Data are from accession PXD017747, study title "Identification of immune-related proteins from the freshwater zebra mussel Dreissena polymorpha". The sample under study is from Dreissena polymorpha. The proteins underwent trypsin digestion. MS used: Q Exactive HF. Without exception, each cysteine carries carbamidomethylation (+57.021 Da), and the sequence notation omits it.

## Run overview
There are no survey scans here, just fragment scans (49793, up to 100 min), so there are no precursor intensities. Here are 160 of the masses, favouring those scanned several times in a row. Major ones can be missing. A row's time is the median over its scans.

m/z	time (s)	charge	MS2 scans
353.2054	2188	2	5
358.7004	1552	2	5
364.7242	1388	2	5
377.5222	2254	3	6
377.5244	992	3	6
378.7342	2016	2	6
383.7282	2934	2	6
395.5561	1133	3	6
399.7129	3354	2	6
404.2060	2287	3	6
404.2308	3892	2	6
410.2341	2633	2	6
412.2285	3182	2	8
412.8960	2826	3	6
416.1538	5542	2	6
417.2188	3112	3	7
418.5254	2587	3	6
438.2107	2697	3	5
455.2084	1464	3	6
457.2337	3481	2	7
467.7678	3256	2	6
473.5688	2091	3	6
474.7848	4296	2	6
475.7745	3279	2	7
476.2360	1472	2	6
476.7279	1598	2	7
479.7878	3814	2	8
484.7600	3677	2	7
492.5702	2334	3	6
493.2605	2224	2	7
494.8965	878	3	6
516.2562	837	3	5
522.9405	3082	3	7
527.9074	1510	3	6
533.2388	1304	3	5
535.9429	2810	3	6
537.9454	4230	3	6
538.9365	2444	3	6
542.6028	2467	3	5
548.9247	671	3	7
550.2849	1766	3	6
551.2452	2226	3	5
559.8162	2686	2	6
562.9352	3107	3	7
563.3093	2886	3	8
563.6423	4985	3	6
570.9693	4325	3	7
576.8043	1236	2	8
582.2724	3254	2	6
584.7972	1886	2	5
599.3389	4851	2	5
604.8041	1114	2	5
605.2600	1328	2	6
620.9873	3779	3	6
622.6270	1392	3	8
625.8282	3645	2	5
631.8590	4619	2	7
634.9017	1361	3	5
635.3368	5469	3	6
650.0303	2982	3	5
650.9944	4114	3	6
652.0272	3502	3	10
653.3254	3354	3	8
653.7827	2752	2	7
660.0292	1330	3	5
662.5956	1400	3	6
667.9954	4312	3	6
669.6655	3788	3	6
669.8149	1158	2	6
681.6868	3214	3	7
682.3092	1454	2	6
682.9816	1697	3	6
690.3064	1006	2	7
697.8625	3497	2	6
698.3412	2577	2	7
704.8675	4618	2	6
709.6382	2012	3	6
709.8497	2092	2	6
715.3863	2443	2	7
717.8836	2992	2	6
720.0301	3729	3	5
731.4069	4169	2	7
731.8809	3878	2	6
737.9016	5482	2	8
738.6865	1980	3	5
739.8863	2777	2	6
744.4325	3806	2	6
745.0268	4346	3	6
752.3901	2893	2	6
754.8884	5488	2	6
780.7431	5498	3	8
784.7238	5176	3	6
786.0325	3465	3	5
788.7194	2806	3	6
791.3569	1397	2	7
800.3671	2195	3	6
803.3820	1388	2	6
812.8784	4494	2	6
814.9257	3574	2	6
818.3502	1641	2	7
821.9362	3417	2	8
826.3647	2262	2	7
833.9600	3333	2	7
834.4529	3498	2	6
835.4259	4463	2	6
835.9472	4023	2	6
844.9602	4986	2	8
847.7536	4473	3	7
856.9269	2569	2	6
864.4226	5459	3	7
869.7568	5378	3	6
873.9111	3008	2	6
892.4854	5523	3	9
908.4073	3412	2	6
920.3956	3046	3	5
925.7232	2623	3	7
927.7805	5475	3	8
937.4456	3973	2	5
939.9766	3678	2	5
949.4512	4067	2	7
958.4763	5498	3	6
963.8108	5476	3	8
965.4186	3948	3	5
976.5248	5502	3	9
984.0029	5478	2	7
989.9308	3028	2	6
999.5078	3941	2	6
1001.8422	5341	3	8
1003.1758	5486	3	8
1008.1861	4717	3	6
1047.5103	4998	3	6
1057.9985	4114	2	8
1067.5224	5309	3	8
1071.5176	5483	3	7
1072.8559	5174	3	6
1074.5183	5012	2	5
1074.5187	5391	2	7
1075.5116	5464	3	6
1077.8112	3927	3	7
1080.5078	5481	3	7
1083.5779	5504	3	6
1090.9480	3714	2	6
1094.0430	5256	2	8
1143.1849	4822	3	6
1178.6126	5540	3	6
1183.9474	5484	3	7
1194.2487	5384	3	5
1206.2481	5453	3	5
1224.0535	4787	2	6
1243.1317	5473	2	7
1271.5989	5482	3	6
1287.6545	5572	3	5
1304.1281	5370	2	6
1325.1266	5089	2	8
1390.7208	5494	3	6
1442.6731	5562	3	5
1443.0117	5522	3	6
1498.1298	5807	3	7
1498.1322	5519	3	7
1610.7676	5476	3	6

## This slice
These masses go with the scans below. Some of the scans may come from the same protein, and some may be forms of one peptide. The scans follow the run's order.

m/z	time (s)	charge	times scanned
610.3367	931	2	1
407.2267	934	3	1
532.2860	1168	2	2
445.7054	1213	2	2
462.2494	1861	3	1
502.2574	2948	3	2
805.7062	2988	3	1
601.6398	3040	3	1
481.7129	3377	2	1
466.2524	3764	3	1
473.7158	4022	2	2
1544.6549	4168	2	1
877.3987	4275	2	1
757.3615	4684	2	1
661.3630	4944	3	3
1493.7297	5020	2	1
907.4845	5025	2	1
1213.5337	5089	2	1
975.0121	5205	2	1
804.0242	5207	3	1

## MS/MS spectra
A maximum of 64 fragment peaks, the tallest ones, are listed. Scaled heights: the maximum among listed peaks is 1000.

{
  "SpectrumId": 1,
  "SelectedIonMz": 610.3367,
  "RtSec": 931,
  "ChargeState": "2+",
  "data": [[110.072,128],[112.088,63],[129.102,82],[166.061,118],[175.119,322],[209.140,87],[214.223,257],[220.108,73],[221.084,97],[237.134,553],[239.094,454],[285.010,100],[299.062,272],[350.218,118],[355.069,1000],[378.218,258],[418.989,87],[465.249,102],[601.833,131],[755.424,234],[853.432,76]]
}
Peptide candidates: {"VHIDHSLSRR": "very likely, 90%"}
Fragment matches:
175.119,y1 +R
755.424,y6
378.218,y6^2
237.134,b2 +VH
350.218,b3 +I
465.249,b4 +D
853.432,y7-NH3
209.140,a2
110.072,imm(H)
112.088,imm(R-NH3)

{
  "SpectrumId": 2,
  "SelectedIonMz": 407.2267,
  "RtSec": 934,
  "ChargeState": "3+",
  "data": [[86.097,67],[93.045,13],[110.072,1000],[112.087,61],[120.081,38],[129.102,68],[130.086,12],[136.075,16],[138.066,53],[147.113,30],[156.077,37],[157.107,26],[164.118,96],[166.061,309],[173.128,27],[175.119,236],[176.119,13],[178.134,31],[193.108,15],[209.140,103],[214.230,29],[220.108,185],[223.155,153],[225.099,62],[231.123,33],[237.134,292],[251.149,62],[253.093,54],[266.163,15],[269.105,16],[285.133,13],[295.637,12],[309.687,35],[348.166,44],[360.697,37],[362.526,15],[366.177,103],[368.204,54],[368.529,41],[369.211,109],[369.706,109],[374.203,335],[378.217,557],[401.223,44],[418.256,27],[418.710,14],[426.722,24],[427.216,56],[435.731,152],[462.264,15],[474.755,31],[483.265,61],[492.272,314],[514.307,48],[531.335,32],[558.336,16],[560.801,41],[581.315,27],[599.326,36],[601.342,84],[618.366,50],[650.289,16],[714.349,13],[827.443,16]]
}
The same neutral mass as scan 1, at another charge and at about the same time. The peaks in common include that scan's b2, y1 and y6^2.
Peptide candidates: {"VHIDHSLSRR": "near certain, 99%"}
Fragment matches:
175.119,y1 +R
418.256,y3 +SR
531.335,y4 +L
618.366,y5 +S
309.687,y5^2
378.217,y6^2 +H
435.731,y7^2 +D
492.272,y8^2 +I
560.801,y9^2 +H
374.203,y9^3
237.134,b2 +VH
157.107,y1-H2O
514.307,y4-NH3
601.342,y5-NH3
369.211,y6-H2O^2
369.706,y6-NH3^2
426.722,y7-H2O^2
427.216,y7-NH3^2
483.265,y8-H2O^2
209.140,a2
401.223,prec-H2O^3
223.155,int. HI-CO
225.099,int. HS
251.149,int. HI
253.093,int. DH
366.177,int. HID
86.097,imm(L/I)
110.072,imm(H)
112.087,imm(R-NH3)

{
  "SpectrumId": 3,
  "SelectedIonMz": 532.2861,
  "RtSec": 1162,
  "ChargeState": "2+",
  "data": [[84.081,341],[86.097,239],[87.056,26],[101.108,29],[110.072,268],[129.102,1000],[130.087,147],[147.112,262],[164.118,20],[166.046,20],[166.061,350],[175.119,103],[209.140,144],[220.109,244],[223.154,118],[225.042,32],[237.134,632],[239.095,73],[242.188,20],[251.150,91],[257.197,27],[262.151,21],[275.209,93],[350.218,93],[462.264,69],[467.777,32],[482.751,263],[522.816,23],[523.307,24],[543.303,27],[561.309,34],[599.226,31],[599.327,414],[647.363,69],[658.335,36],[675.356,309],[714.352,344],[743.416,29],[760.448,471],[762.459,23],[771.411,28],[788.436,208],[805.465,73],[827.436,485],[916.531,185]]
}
Against scan 2, the neutral mass is about 156.10 Da lighter. The peaks in common include scan 2's b2 and y1. Moved by the same mass, divided by the ion's charge: that scan's y3 to 262.151 (y2 here), y5 to 462.264 (y4 here), y9^2 to 482.751 (y8^2 here).
Peptide candidates: {"VHIDHSLSR": "near certain, 99%"}
Fragment matches:
175.119,y1 +R
262.151,y2 +S
462.264,y4 +SL
599.327,y5 +H
714.352,y6 +D
827.436,y7 +I
482.751,y8^2 +H
237.134,b2 +VH
350.218,b3 +I
209.140,a2
223.154,int. HI-CO
251.150,int. HI
86.097,imm(L/I)
110.072,imm(H)

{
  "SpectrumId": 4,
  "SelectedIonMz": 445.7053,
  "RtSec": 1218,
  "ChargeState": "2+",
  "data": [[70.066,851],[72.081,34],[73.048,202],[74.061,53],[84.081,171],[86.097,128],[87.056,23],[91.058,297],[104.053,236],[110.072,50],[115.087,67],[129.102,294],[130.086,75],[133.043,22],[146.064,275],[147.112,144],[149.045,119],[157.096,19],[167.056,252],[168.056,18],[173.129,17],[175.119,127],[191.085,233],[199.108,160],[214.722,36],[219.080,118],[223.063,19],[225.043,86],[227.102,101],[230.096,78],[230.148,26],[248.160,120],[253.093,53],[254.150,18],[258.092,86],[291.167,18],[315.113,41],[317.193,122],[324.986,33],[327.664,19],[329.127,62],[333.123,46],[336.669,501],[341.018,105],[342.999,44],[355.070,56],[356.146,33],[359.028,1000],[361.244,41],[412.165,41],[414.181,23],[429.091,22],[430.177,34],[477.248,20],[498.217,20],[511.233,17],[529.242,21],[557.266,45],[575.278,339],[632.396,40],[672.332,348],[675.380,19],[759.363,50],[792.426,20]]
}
Peptide candidates: {"MSPEEAAR": "near certain, 99%"}
Fragment matches:
175.119,y1 +R
317.193,y3 +AA
575.278,y5 +EE
672.332,y6 +P
336.669,y6^2
759.363,y7 +S
219.080,b2 +MS
557.266,y5-H2O
327.664,y6-H2O^2
191.085,a2
356.146,int. PEE
498.217,int. PEEAA
70.066,imm(P)
104.053,imm(M)

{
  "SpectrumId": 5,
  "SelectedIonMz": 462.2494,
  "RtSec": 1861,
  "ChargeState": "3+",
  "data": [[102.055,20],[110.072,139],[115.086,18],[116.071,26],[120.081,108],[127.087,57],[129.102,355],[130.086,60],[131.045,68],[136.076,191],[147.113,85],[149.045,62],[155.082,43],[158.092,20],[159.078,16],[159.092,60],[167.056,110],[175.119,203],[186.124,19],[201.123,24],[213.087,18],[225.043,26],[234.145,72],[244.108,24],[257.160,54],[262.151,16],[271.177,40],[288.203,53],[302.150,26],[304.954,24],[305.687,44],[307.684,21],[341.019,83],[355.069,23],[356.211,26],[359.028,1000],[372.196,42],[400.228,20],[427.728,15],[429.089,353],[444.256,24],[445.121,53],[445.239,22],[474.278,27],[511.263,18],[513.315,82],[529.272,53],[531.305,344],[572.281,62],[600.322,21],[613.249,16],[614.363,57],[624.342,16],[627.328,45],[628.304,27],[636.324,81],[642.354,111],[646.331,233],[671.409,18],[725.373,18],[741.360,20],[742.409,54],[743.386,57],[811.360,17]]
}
Peptide candidates: {"LKRDEPN(deam)GWIR": "near certain, 99%"}
Fragment matches:
175.119,y1 +R
288.203,y2 +I
474.278,y3 +W
531.305,y4 +G
646.331,y5 +N(deam)
743.386,y6 +P
372.196,y6^2
572.281,y9^2 +RDE
636.324,y10^2 +K
513.315,b4
257.160,b4^2
642.354,b5 +E
427.728,b7^2 +PN(deam)
158.092,y1-NH3
271.177,y2-NH3
627.328,y10-H2O^2
624.342,b5-H2O
614.363,a5
400.228,int. KRD
529.272,int. KRDE
102.055,imm(E)
159.092,imm(W)

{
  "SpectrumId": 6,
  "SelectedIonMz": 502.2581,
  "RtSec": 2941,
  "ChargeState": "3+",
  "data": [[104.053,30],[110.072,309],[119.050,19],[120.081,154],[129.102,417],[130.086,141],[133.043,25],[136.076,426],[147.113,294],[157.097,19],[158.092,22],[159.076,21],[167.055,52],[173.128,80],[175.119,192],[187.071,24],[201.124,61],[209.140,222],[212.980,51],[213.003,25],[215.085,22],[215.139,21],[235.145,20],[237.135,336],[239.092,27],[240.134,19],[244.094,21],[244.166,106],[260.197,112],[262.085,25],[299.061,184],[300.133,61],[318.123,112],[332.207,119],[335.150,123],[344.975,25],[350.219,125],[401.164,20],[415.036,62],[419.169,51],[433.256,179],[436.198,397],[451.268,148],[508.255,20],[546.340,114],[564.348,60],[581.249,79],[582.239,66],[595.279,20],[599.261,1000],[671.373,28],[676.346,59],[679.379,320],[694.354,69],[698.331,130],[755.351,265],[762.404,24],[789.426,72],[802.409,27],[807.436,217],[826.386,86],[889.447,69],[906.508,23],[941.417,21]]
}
Peptide candidates: {"HVITIDAGVYTCR": "near certain, 99%"}
Fragment matches:
175.119,y1 +R
335.150,y2 +C
436.198,y3 +T
599.261,y4 +Y
300.133,y4^2
698.331,y5 +V
755.351,y6 +G
826.386,y7 +A
941.417,y8 +D
237.135,b2 +HV
350.219,b3 +I
451.268,b4 +T
564.348,b5 +I
679.379,b6 +D
807.436,b8 +AG
906.508,b9 +V
158.092,y1-NH3
318.123,y2-NH3
419.169,y3-NH3
581.249,y4-H2O
582.239,y4-NH3
332.207,b3-H2O
433.256,b4-H2O
546.340,b5-H2O
789.426,b8-H2O
209.140,a2
129.102,int. GV-CO
157.097,int. GV
159.076,int. DA-CO
187.071,int. DA
215.139,int. IT
244.094,int. DAG
262.085,int. TC
110.072,imm(H)
133.043,imm(C(cam))
136.076,imm(Y)

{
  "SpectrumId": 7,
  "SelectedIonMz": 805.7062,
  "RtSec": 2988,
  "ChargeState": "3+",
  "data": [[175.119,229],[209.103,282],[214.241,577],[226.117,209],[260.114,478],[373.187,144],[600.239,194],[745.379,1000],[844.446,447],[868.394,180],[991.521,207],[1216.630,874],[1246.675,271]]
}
Peptide candidates: {"HACPHHQSPM(ox)PQFVPMVWGR": "very likely, 90%"}
Fragment matches:
175.119,y1 +R
745.379,y6
373.187,y6^2
844.446,y7 +V
991.521,y8 +F
1216.630,y10 +PQ
209.103,b2 +HA
600.239,b10^2
226.117,int. PQ

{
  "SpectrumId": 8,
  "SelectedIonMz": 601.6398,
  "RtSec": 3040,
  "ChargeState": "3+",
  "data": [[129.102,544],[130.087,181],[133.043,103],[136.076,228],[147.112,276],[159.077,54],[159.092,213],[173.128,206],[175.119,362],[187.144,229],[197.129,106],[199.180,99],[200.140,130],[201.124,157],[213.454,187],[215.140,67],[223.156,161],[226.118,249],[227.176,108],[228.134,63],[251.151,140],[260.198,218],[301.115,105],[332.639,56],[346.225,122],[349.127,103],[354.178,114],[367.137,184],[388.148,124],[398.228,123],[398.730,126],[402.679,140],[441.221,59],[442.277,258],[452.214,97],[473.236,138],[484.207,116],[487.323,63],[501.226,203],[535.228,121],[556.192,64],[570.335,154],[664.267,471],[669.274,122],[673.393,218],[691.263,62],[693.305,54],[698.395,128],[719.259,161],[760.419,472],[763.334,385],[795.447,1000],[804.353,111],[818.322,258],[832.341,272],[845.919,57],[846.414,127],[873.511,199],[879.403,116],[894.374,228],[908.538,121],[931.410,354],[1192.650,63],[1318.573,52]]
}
Peptide candidates: {"HLIPWYLSVHDHER isolated at M+1": "long shot, 35%"}
Fragment matches:
175.119,y1 +R
441.221,y3 +HE
693.305,y5 +HD
879.403,y7 +SV
251.151,b2 +HL
346.225,b3-H2O
223.156,a2
136.076,imm(Y)
159.092,imm(W)

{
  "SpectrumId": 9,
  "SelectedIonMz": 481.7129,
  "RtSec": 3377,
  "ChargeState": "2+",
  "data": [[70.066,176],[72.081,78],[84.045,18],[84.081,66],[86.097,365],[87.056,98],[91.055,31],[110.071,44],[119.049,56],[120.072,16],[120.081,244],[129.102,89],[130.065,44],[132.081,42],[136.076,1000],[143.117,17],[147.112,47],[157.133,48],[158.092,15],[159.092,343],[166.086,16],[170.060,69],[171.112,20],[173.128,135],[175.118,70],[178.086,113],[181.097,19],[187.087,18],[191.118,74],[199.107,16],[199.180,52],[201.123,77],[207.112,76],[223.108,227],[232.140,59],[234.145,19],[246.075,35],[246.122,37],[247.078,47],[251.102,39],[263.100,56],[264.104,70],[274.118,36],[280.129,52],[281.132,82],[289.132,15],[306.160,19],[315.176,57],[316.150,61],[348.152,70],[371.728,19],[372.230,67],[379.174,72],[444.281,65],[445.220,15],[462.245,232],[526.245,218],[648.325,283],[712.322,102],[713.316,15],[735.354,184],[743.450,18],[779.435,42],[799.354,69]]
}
Peptide candidates: {"YSWFM(ox)GR": "near certain, 99%"}
Fragment matches:
175.118,y1 +R
232.140,y2 +G
379.174,y3 +M(ox)
526.245,y4 +F
712.322,y5 +W
799.354,y6 +S
251.102,b2 +YS
158.092,y1-NH3
315.176,y3-CH4SO
462.245,y4-CH4SO
648.325,y5-CH4SO
348.152,y5-NH3^2
735.354,y6-CH4SO
223.108,a2
246.122,int. SW-CO
274.118,int. SW
120.081,imm(F)
136.076,imm(Y)
159.092,imm(W)

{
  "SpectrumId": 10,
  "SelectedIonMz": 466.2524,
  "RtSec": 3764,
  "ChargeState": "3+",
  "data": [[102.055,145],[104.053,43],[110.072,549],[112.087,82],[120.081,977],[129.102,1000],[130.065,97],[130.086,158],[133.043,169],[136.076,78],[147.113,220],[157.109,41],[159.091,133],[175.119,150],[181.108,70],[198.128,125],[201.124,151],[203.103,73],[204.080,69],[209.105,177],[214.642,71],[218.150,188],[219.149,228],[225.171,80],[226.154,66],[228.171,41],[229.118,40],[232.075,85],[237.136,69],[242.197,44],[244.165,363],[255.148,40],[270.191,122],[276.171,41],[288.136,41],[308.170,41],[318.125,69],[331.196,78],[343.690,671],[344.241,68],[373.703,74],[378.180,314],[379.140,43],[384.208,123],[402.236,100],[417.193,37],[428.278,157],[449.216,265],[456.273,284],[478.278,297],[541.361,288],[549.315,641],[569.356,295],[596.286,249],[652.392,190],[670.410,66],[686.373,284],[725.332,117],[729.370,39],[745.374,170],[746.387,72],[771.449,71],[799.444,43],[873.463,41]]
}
Peptide candidates: {"RIWLTEFACAK isolated at M+2": "very likely, 90%"}
Fragment matches:
147.113,y1 +K
218.150,y2 +A
378.180,y3 +C
449.216,y4 +A
596.286,y5 +F
725.332,y6 +E
270.191,b2 +RI
456.273,b3 +W
569.356,b4 +L
670.410,b5 +T
799.444,b6 +E
129.102,y1-H2O
130.086,y1-NH3
201.124,y2-NH3
276.171,b4-H2O^2
652.392,b5-H2O
242.197,a2
428.278,a3
541.361,a4
771.449,a6
102.055,imm(E)
112.087,imm(R-NH3)
120.081,imm(F)
133.043,imm(C(cam))
159.091,imm(W)

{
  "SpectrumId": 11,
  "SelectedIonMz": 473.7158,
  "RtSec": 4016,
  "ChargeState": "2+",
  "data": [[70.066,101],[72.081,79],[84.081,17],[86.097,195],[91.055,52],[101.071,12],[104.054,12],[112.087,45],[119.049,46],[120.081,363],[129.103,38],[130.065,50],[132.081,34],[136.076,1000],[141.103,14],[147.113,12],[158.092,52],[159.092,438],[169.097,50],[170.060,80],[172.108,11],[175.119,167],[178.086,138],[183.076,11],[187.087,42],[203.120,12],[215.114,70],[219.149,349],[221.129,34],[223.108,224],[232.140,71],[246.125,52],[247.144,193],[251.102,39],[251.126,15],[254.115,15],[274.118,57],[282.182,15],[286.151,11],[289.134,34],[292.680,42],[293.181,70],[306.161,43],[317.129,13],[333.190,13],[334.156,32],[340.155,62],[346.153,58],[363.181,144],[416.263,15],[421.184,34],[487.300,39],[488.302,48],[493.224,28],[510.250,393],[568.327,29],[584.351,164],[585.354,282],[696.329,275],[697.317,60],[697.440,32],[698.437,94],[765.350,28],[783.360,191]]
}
Against scan 9, the neutral mass is about 15.99 Da lighter. Recurring here: scan 9's b2, y1 and y2. Shifted by that mass: that scan's y3 to 363.181, y4 to 510.250, y5 to 696.329, y6 to 783.360.
Peptide candidates: {"YSWFMGR": "near certain, 99%"}
Fragment matches:
175.119,y1 +R
232.140,y2 +G
363.181,y3 +M
510.250,y4 +F
696.329,y5 +W
783.360,y6 +S
251.102,b2 +YS
158.092,y1-NH3
215.114,y2-NH3
346.153,y3-NH3
493.224,y4-NH3
340.155,y5-NH3^2
765.350,y6-H2O
223.108,a2
246.125,int. SW-CO
274.118,int. SW
306.161,int. WF-CO
334.156,int. WF
421.184,int. SWF
104.054,imm(M)
112.087,imm(R-NH3)
120.081,imm(F)
136.076,imm(Y)
159.092,imm(W)
Another precursor seems to contribute: FVLPALQR, 2+, precursor 472.29. Ions: b2 247.144, y3 416.263, y4 487.300, y5 584.351, y6 697.440

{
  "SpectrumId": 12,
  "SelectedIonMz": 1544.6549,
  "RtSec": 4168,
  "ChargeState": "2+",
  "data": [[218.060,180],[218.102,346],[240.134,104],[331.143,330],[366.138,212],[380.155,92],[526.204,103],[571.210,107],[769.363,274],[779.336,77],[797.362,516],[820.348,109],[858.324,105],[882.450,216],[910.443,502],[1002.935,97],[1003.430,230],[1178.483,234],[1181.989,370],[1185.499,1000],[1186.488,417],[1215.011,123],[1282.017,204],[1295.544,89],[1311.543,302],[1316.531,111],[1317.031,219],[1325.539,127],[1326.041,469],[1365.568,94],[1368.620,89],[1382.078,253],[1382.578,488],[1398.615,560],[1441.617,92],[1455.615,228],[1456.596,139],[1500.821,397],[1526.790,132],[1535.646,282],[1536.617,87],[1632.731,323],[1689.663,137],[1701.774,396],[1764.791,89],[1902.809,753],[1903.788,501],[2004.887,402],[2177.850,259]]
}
Peptide candidates: {"GCLLSEHICDGRPHCPDGWDESAIFC": "very likely, 90%"}
Fragment matches:
1903.788,y16
1215.011,y20^2
218.060,b2 +GC
331.143,b3 +L
797.362,b7
910.443,b8 +I
1185.499,b10 +CD
1398.615,b12 +GR
1632.731,b14 +PH
2004.887,b17 +CPD
1002.935,b17^2
1181.989,b20^2 +GWD
1325.539,b23^2 +ESA
1382.078,b24^2 +I
1455.615,b25^2 +F
779.336,b7-H2O
1316.531,b23-H2O^2
1317.031,b23-NH3^2
769.363,a7
882.450,a8
1535.646,prec-H2O^2
526.204,int. HICD
571.210,int. PDGWD
1003.430,b17^2 isotope
1382.578,b24^2 isotope

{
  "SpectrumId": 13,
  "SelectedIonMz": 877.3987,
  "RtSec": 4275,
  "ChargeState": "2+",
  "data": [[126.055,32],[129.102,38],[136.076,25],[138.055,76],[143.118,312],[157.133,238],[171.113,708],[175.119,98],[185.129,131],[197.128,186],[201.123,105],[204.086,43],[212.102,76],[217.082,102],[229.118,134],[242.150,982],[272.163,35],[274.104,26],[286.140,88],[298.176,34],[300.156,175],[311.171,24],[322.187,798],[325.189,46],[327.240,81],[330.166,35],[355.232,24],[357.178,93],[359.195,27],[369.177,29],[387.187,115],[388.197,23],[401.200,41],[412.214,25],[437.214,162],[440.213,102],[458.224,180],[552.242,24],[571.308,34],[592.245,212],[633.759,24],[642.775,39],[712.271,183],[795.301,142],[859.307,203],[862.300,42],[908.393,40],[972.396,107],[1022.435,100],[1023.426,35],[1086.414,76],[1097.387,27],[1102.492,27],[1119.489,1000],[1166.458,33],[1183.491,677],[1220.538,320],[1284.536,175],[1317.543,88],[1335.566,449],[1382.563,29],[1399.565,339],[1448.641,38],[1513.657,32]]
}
Peptide candidates: {"GLAIDTPNLM(ox)CDDFR": "near certain, 99%"}
Fragment matches:
175.119,y1 +R
322.187,y2 +F
437.214,y3 +D
552.242,y4 +D
712.271,y5 +C
859.307,y6 +M(ox)
972.396,y7 +L
1183.491,y9 +PN
592.245,y9^2
1284.536,y10 +T
642.775,y10^2
1399.565,y11 +D
171.113,b2 +GL
242.150,b3 +A
355.232,b4 +I
571.308,b6 +DT
908.393,y7-CH4SO
1022.435,y8-CH4SO
1119.489,y9-CH4SO
1166.458,y9-NH3
1220.538,y10-CH4SO
633.759,y10-H2O^2
1335.566,y11-CH4SO
1448.641,y12-CH4SO
143.118,a2
327.240,a4
157.133,int. LA-CO
185.129,int. LA
201.123,int. ID-CO
212.102,int. PN
217.082,int. DT
229.118,int. ID
300.156,int. AID
325.189,int. PNL
330.166,int. IDT
401.200,int. AIDT

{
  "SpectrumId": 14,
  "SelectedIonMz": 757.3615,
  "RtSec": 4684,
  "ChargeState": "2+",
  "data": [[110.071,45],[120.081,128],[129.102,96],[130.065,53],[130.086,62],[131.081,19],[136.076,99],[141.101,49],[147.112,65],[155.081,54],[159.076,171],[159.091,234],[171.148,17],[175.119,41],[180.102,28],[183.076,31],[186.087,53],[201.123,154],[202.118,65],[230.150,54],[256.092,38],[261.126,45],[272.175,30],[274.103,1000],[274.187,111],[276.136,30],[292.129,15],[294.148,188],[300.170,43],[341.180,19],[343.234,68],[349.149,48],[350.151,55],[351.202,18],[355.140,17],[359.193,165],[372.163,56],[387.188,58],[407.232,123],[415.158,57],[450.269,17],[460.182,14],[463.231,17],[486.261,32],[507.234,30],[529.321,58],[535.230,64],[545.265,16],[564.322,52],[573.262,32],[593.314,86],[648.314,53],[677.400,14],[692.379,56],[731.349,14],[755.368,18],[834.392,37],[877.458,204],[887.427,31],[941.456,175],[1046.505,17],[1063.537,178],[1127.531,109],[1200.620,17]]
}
Peptide candidates: {"TGDIWGQYWLM(ox)K": "near certain, 99%"}
Fragment matches:
147.112,y1 +K
294.148,y2 +M(ox)
407.232,y3 +L
593.314,y4 +W
941.456,y7 +GQY
1127.531,y8 +W
159.076,b2 +TG
274.103,b3 +D
387.188,b4 +I
573.262,b5 +W
129.102,y1-H2O
130.086,y1-NH3
230.150,y2-CH4SO
276.136,y2-H2O
343.234,y3-CH4SO
692.379,y5-CH4SO
877.458,y7-CH4SO
1063.537,y8-CH4SO
256.092,b3-H2O
131.081,a2
359.193,a4
186.087,int. GQ
261.126,int. LM(ox)
272.175,int. IW-CO
292.129,int. QY
300.170,int. IW
349.149,int. GQY
350.151,int. YW
372.163,int. WGQ
463.231,int. YWL
535.230,int. WGQY
136.076,imm(Y)
159.091,imm(W)

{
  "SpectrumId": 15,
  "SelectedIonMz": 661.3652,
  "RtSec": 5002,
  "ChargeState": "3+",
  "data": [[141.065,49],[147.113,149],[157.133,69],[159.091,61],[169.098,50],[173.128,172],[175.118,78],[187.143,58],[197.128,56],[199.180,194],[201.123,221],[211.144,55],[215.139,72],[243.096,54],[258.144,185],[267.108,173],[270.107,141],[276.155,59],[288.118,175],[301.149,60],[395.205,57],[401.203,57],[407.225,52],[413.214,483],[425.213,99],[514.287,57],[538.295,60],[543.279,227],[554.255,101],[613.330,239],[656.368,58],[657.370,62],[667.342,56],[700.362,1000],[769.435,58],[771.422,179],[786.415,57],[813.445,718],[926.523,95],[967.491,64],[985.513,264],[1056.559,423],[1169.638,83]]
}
Peptide candidates: {"GTELLKEVDAILSSIHEK": "near certain, 99%"}
Fragment matches:
147.113,y1 +K
276.155,y2 +E
413.214,y3 +H
613.330,y5 +SI
700.362,y6 +S
813.445,y7 +L
407.225,y7^2
926.523,y8 +I
288.118,b3 +GTE
401.203,b4 +L
514.287,b5 +L
771.422,b7 +KE
985.513,b9 +VD
1056.559,b10 +A
1169.638,b11 +I
258.144,y2-H2O
395.205,y3-H2O
141.065,b2-H2O
270.107,b3-H2O
173.128,int. LS-CO
201.123,int. LS
267.108,int. HE
425.213,int. SSIH

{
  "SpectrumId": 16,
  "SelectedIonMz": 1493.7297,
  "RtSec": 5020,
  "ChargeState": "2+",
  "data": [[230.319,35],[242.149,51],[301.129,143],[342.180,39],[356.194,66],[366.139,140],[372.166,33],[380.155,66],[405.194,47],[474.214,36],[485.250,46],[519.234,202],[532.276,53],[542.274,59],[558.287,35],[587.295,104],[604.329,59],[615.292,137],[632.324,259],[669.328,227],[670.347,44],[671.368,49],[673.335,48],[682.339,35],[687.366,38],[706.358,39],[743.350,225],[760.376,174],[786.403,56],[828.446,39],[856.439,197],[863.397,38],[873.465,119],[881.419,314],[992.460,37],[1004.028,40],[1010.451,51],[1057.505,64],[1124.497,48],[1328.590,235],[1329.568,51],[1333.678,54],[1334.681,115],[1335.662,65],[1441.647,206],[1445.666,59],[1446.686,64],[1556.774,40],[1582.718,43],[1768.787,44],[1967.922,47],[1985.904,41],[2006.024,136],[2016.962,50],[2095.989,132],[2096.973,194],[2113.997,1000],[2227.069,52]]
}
Peptide candidates: {"FAWNIQIPGGSQFVLGFNEPDHGEQAK": "near certain, 99%"}
Fragment matches:
532.276,y5
669.328,y6 +H
881.419,y8 +PD
1010.451,y9 +E
1124.497,y10 +N
1328.590,y12 +GF
1441.647,y13 +L
2016.962,y19
2113.997,y20 +P
1057.505,y20^2
2227.069,y21 +I
405.194,b3 +FAW
519.234,b4 +N
632.324,b5 +I
760.376,b6 +Q
873.465,b7 +I
863.397,y8-H2O
992.460,y9-H2O
2095.989,y20-H2O
2096.973,y20-NH3
615.292,b5-NH3
743.350,b6-NH3
856.439,b7-NH3
604.329,a5
242.149,int. IQ
301.129,int. WN
356.194,int. NIQ
372.166,int. AWN
485.250,int. AWNI
542.274,int. WNIQ

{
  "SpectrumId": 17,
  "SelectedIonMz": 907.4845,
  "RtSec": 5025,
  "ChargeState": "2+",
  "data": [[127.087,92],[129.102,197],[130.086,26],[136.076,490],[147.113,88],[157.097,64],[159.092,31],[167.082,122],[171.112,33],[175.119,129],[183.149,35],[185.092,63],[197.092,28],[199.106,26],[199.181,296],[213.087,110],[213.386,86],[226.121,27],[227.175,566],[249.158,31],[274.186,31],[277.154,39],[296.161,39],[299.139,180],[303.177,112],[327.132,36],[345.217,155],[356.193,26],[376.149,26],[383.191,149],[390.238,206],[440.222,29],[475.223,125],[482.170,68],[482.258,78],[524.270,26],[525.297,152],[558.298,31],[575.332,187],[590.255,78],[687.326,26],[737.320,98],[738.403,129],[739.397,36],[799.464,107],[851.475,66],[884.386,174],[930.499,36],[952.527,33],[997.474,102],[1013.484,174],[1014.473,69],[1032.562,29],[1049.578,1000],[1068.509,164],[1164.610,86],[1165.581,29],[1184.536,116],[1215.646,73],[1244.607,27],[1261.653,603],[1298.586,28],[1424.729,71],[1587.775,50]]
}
Peptide candidates: {"ILYYPDPTLYPFGVR": "likely, 75%"}
Fragment matches:
175.119,y1 +R
274.186,y2 +V
575.332,y5 +PFG
738.403,y6 +Y
851.475,y7 +L
952.527,y8 +T
1049.578,y9 +P
525.297,y9^2
1164.610,y10 +D
1261.653,y11 +P
1424.729,y12 +Y
1587.775,y13 +Y
227.175,b2 +IL
390.238,b3 +Y
558.298,y5-NH3
1032.562,y9-NH3
1244.607,y11-NH3
199.181,a2
129.102,int. GV-CO
157.097,int. GV
171.112,int. PT-CO
185.092,int. PD-CO
199.106,int. PT
213.087,int. PD
249.158,int. LY-CO
277.154,int. LY
299.139,int. YY-CO
327.132,int. YY
376.149,int. YPD
524.270,int. PDPTL
136.076,imm(Y)

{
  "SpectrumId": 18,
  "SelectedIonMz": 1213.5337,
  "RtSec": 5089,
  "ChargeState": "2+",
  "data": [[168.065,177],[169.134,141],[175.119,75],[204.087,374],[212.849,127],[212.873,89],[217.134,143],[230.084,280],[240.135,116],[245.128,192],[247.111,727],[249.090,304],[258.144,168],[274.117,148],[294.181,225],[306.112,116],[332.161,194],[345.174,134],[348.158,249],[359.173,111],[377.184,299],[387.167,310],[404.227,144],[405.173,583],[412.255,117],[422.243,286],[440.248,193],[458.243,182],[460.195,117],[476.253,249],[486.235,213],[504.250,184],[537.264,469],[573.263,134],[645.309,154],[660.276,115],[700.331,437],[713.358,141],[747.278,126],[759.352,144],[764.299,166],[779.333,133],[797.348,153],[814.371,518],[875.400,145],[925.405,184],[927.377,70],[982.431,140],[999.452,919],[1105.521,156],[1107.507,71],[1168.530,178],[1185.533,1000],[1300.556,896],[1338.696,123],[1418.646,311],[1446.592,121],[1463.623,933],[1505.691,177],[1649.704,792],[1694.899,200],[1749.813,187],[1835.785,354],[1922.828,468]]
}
Peptide candidates: {"VM(ox)TGVSWWYDWGQNYDQFK": "near certain, 99%"}
Fragment matches:
294.181,y2 +FK
422.243,y3 +Q
537.264,y4 +D
700.331,y5 +Y
814.371,y6 +N
999.452,y8 +GQ
1185.533,y9 +W
1300.556,y10 +D
1463.623,y11 +Y
1649.704,y12 +W
1835.785,y13 +W
1922.828,y14 +S
247.111,b2 +VM(ox)
348.158,b3 +T
504.250,b5 +GV
404.227,y3-H2O
797.348,y6-NH3
925.405,y7-NH3
982.431,y8-NH3
1446.592,y11-NH3
387.167,b4-H2O
440.248,b5-CH4SO
486.235,b5-H2O
573.263,b6-H2O
713.358,b7-CH4SO
759.352,b7-H2O
476.253,a5
240.135,int. TGV-H2O
249.090,int. M(ox)T
258.144,int. TGV
274.117,int. SW
306.112,int. M(ox)TG
345.174,int. TGVS
460.195,int. SWW
Another precursor seems to contribute: TSQSQLTSVVHGILSGVPVPFSPTDTNACNGIVEK, 3+, precursor 1213.95. Ions: b13 1338.696, y14 1505.691, b17 1694.899, y16 1749.813

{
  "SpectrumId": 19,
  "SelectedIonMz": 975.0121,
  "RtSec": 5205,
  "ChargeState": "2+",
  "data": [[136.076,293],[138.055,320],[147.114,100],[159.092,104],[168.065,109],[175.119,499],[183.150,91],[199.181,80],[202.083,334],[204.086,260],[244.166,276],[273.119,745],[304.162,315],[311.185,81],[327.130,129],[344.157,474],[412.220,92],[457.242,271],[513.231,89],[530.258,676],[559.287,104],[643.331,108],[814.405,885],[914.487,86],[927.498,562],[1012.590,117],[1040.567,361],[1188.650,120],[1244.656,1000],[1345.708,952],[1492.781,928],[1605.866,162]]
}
Peptide candidates: {"SNAALFTGFLLGNLPEER": "near certain, 99%"}
Fragment matches:
175.119,y1 +R
304.162,y2 +E
530.258,y4 +PE
814.405,y7 +GNL
927.498,y8 +L
1040.567,y9 +L
1244.656,y11 +GF
1345.708,y12 +T
1492.781,y13 +F
1605.866,y14 +L
202.083,b2 +SN
273.119,b3 +A
344.157,b4 +A
457.242,b5 +L
513.231,y4-NH3
327.130,b4-NH3

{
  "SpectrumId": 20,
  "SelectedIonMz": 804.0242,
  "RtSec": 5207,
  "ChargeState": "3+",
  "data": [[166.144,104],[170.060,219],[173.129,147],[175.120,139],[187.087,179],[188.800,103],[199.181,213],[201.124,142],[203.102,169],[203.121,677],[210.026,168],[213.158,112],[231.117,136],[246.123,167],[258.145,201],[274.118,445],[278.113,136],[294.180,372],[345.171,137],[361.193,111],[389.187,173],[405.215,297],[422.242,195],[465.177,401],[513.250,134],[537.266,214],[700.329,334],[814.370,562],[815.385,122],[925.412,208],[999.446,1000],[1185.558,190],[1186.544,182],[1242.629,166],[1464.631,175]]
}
Relative to scan 18, the neutral mass is about 16.00 Da lighter. Shared peaks include scan 18's y2, y3, y4, y5, y6 and y8.
Peptide candidates: {"VMTGVSWWYDWGQNYDQFK": "very likely, 90%"}
Fragment matches:
294.180,y2 +FK
422.242,y3 +Q
537.266,y4 +D
700.329,y5 +Y
814.370,y6 +N
999.446,y8 +GQ
231.117,b2 +VM
389.187,b4 +TG
405.215,y3-NH3
925.412,y7-NH3
203.121,a2
361.193,a4
246.123,int. SW-CO
258.145,int. TGV
274.118,int. SW
278.113,int. NY
465.177,int. WYD

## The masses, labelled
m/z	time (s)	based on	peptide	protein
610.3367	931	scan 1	VHIDHSLSRR	Ig-like domain-containing protein (A0A9D4EQ48)
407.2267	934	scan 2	VHIDHSLSRR	Ig-like domain-containing protein (A0A9D4EQ48)
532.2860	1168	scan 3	VHIDHSLSR	Ig-like domain-containing protein (A0A9D4EQ48)
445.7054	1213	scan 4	MSPEEAAR	Asl1-like glycosyl hydrolase catalytic domain-containing protein (A0A9D4DA12)
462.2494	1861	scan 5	LKRDEPN(deam)GWIR	Asl1-like glycosyl hydrolase catalytic domain-containing protein (A0A9D4DA12)
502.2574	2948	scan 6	HVITIDAGVYTCR	Ig-like domain-containing protein (A0A9D4EQ48)
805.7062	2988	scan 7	HACPHHQSPM(ox)PQFVPMVWGR	Asl1-like glycosyl hydrolase catalytic domain-containing protein (A0A9D4DA12)
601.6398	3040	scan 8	HLIPWYLSVHDHER isolated at M+1 (only a guess)	Maestro heat-like repeat-containing protein family member 1 (A0A9D4IM11), if the peptide is right
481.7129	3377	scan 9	YSWFM(ox)GR	Asl1-like glycosyl hydrolase catalytic domain-containing protein (A0A9D4DA12)
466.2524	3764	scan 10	RIWLTEFACAK isolated at M+2	Asl1-like glycosyl hydrolase catalytic domain-containing protein (A0A9D4DA12)
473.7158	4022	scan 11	YSWFMGR	Asl1-like glycosyl hydrolase catalytic domain-containing protein (A0A9D4DA12)
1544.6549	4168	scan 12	GCLLSEHICDGRPHCPDGWDESAIFC	Ig-like domain-containing protein (A0A9D4EQ48)
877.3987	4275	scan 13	GLAIDTPNLM(ox)CDDFR	Asl1-like glycosyl hydrolase catalytic domain-containing protein (A0A9D4DA12)
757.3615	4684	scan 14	TGDIWGQYWLM(ox)K	Asl1-like glycosyl hydrolase catalytic domain-containing protein (A0A9D4DA12)
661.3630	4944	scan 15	GTELLKEVDAILSSIHEK	Maestro heat-like repeat-containing protein family member 1 (A0A9D4IM11)
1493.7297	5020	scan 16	FAWNIQIPGGSQFVLGFNEPDHGEQAK	Asl1-like glycosyl hydrolase catalytic domain-containing protein (A0A9D4DA12)
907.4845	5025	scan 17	ILYYPDPTLYPFGVR (uncertain)	-
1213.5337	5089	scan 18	VM(ox)TGVSWWYDWGQNYDQFK	Asl1-like glycosyl hydrolase catalytic domain-containing protein (A0A9D4DA12)
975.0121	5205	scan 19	SNAALFTGFLLGNLPEER	Maestro heat-like repeat-containing protein family member 1 (A0A9D4IM11)
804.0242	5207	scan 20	VMTGVSWWYDWGQNYDQFK	Asl1-like glycosyl hydrolase catalytic domain-containing protein (A0A9D4DA12)

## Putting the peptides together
- Scans 1, 2, 3, 6 and 12: 4 peptides of Ig-like domain-containing protein (DPMN_161656, A0A9D4EQ48). These scans cover residues 76-85, 93-105 and 240-265 of its 267 residues.
- Scans 4, 5, 7, 9, 10, 11, 13, 14, 16, 18 and 20: 9 peptides of Asl1-like glycosyl hydrolase catalytic domain-containing protein (DPMN_048443, A0A9D4DA12). These scans cover residues 23-76, 78-112, 180-202 and 217-234 of its 257 residues.
- Scans 15 and 19: 2 peptides of Maestro heat-like repeat-containing protein family member 1 (DPMN_177843, A0A9D4IM11). These scans cover residues 1098-1115 and 1615-1632 of its 1670 residues. Scan 8 may belong here too.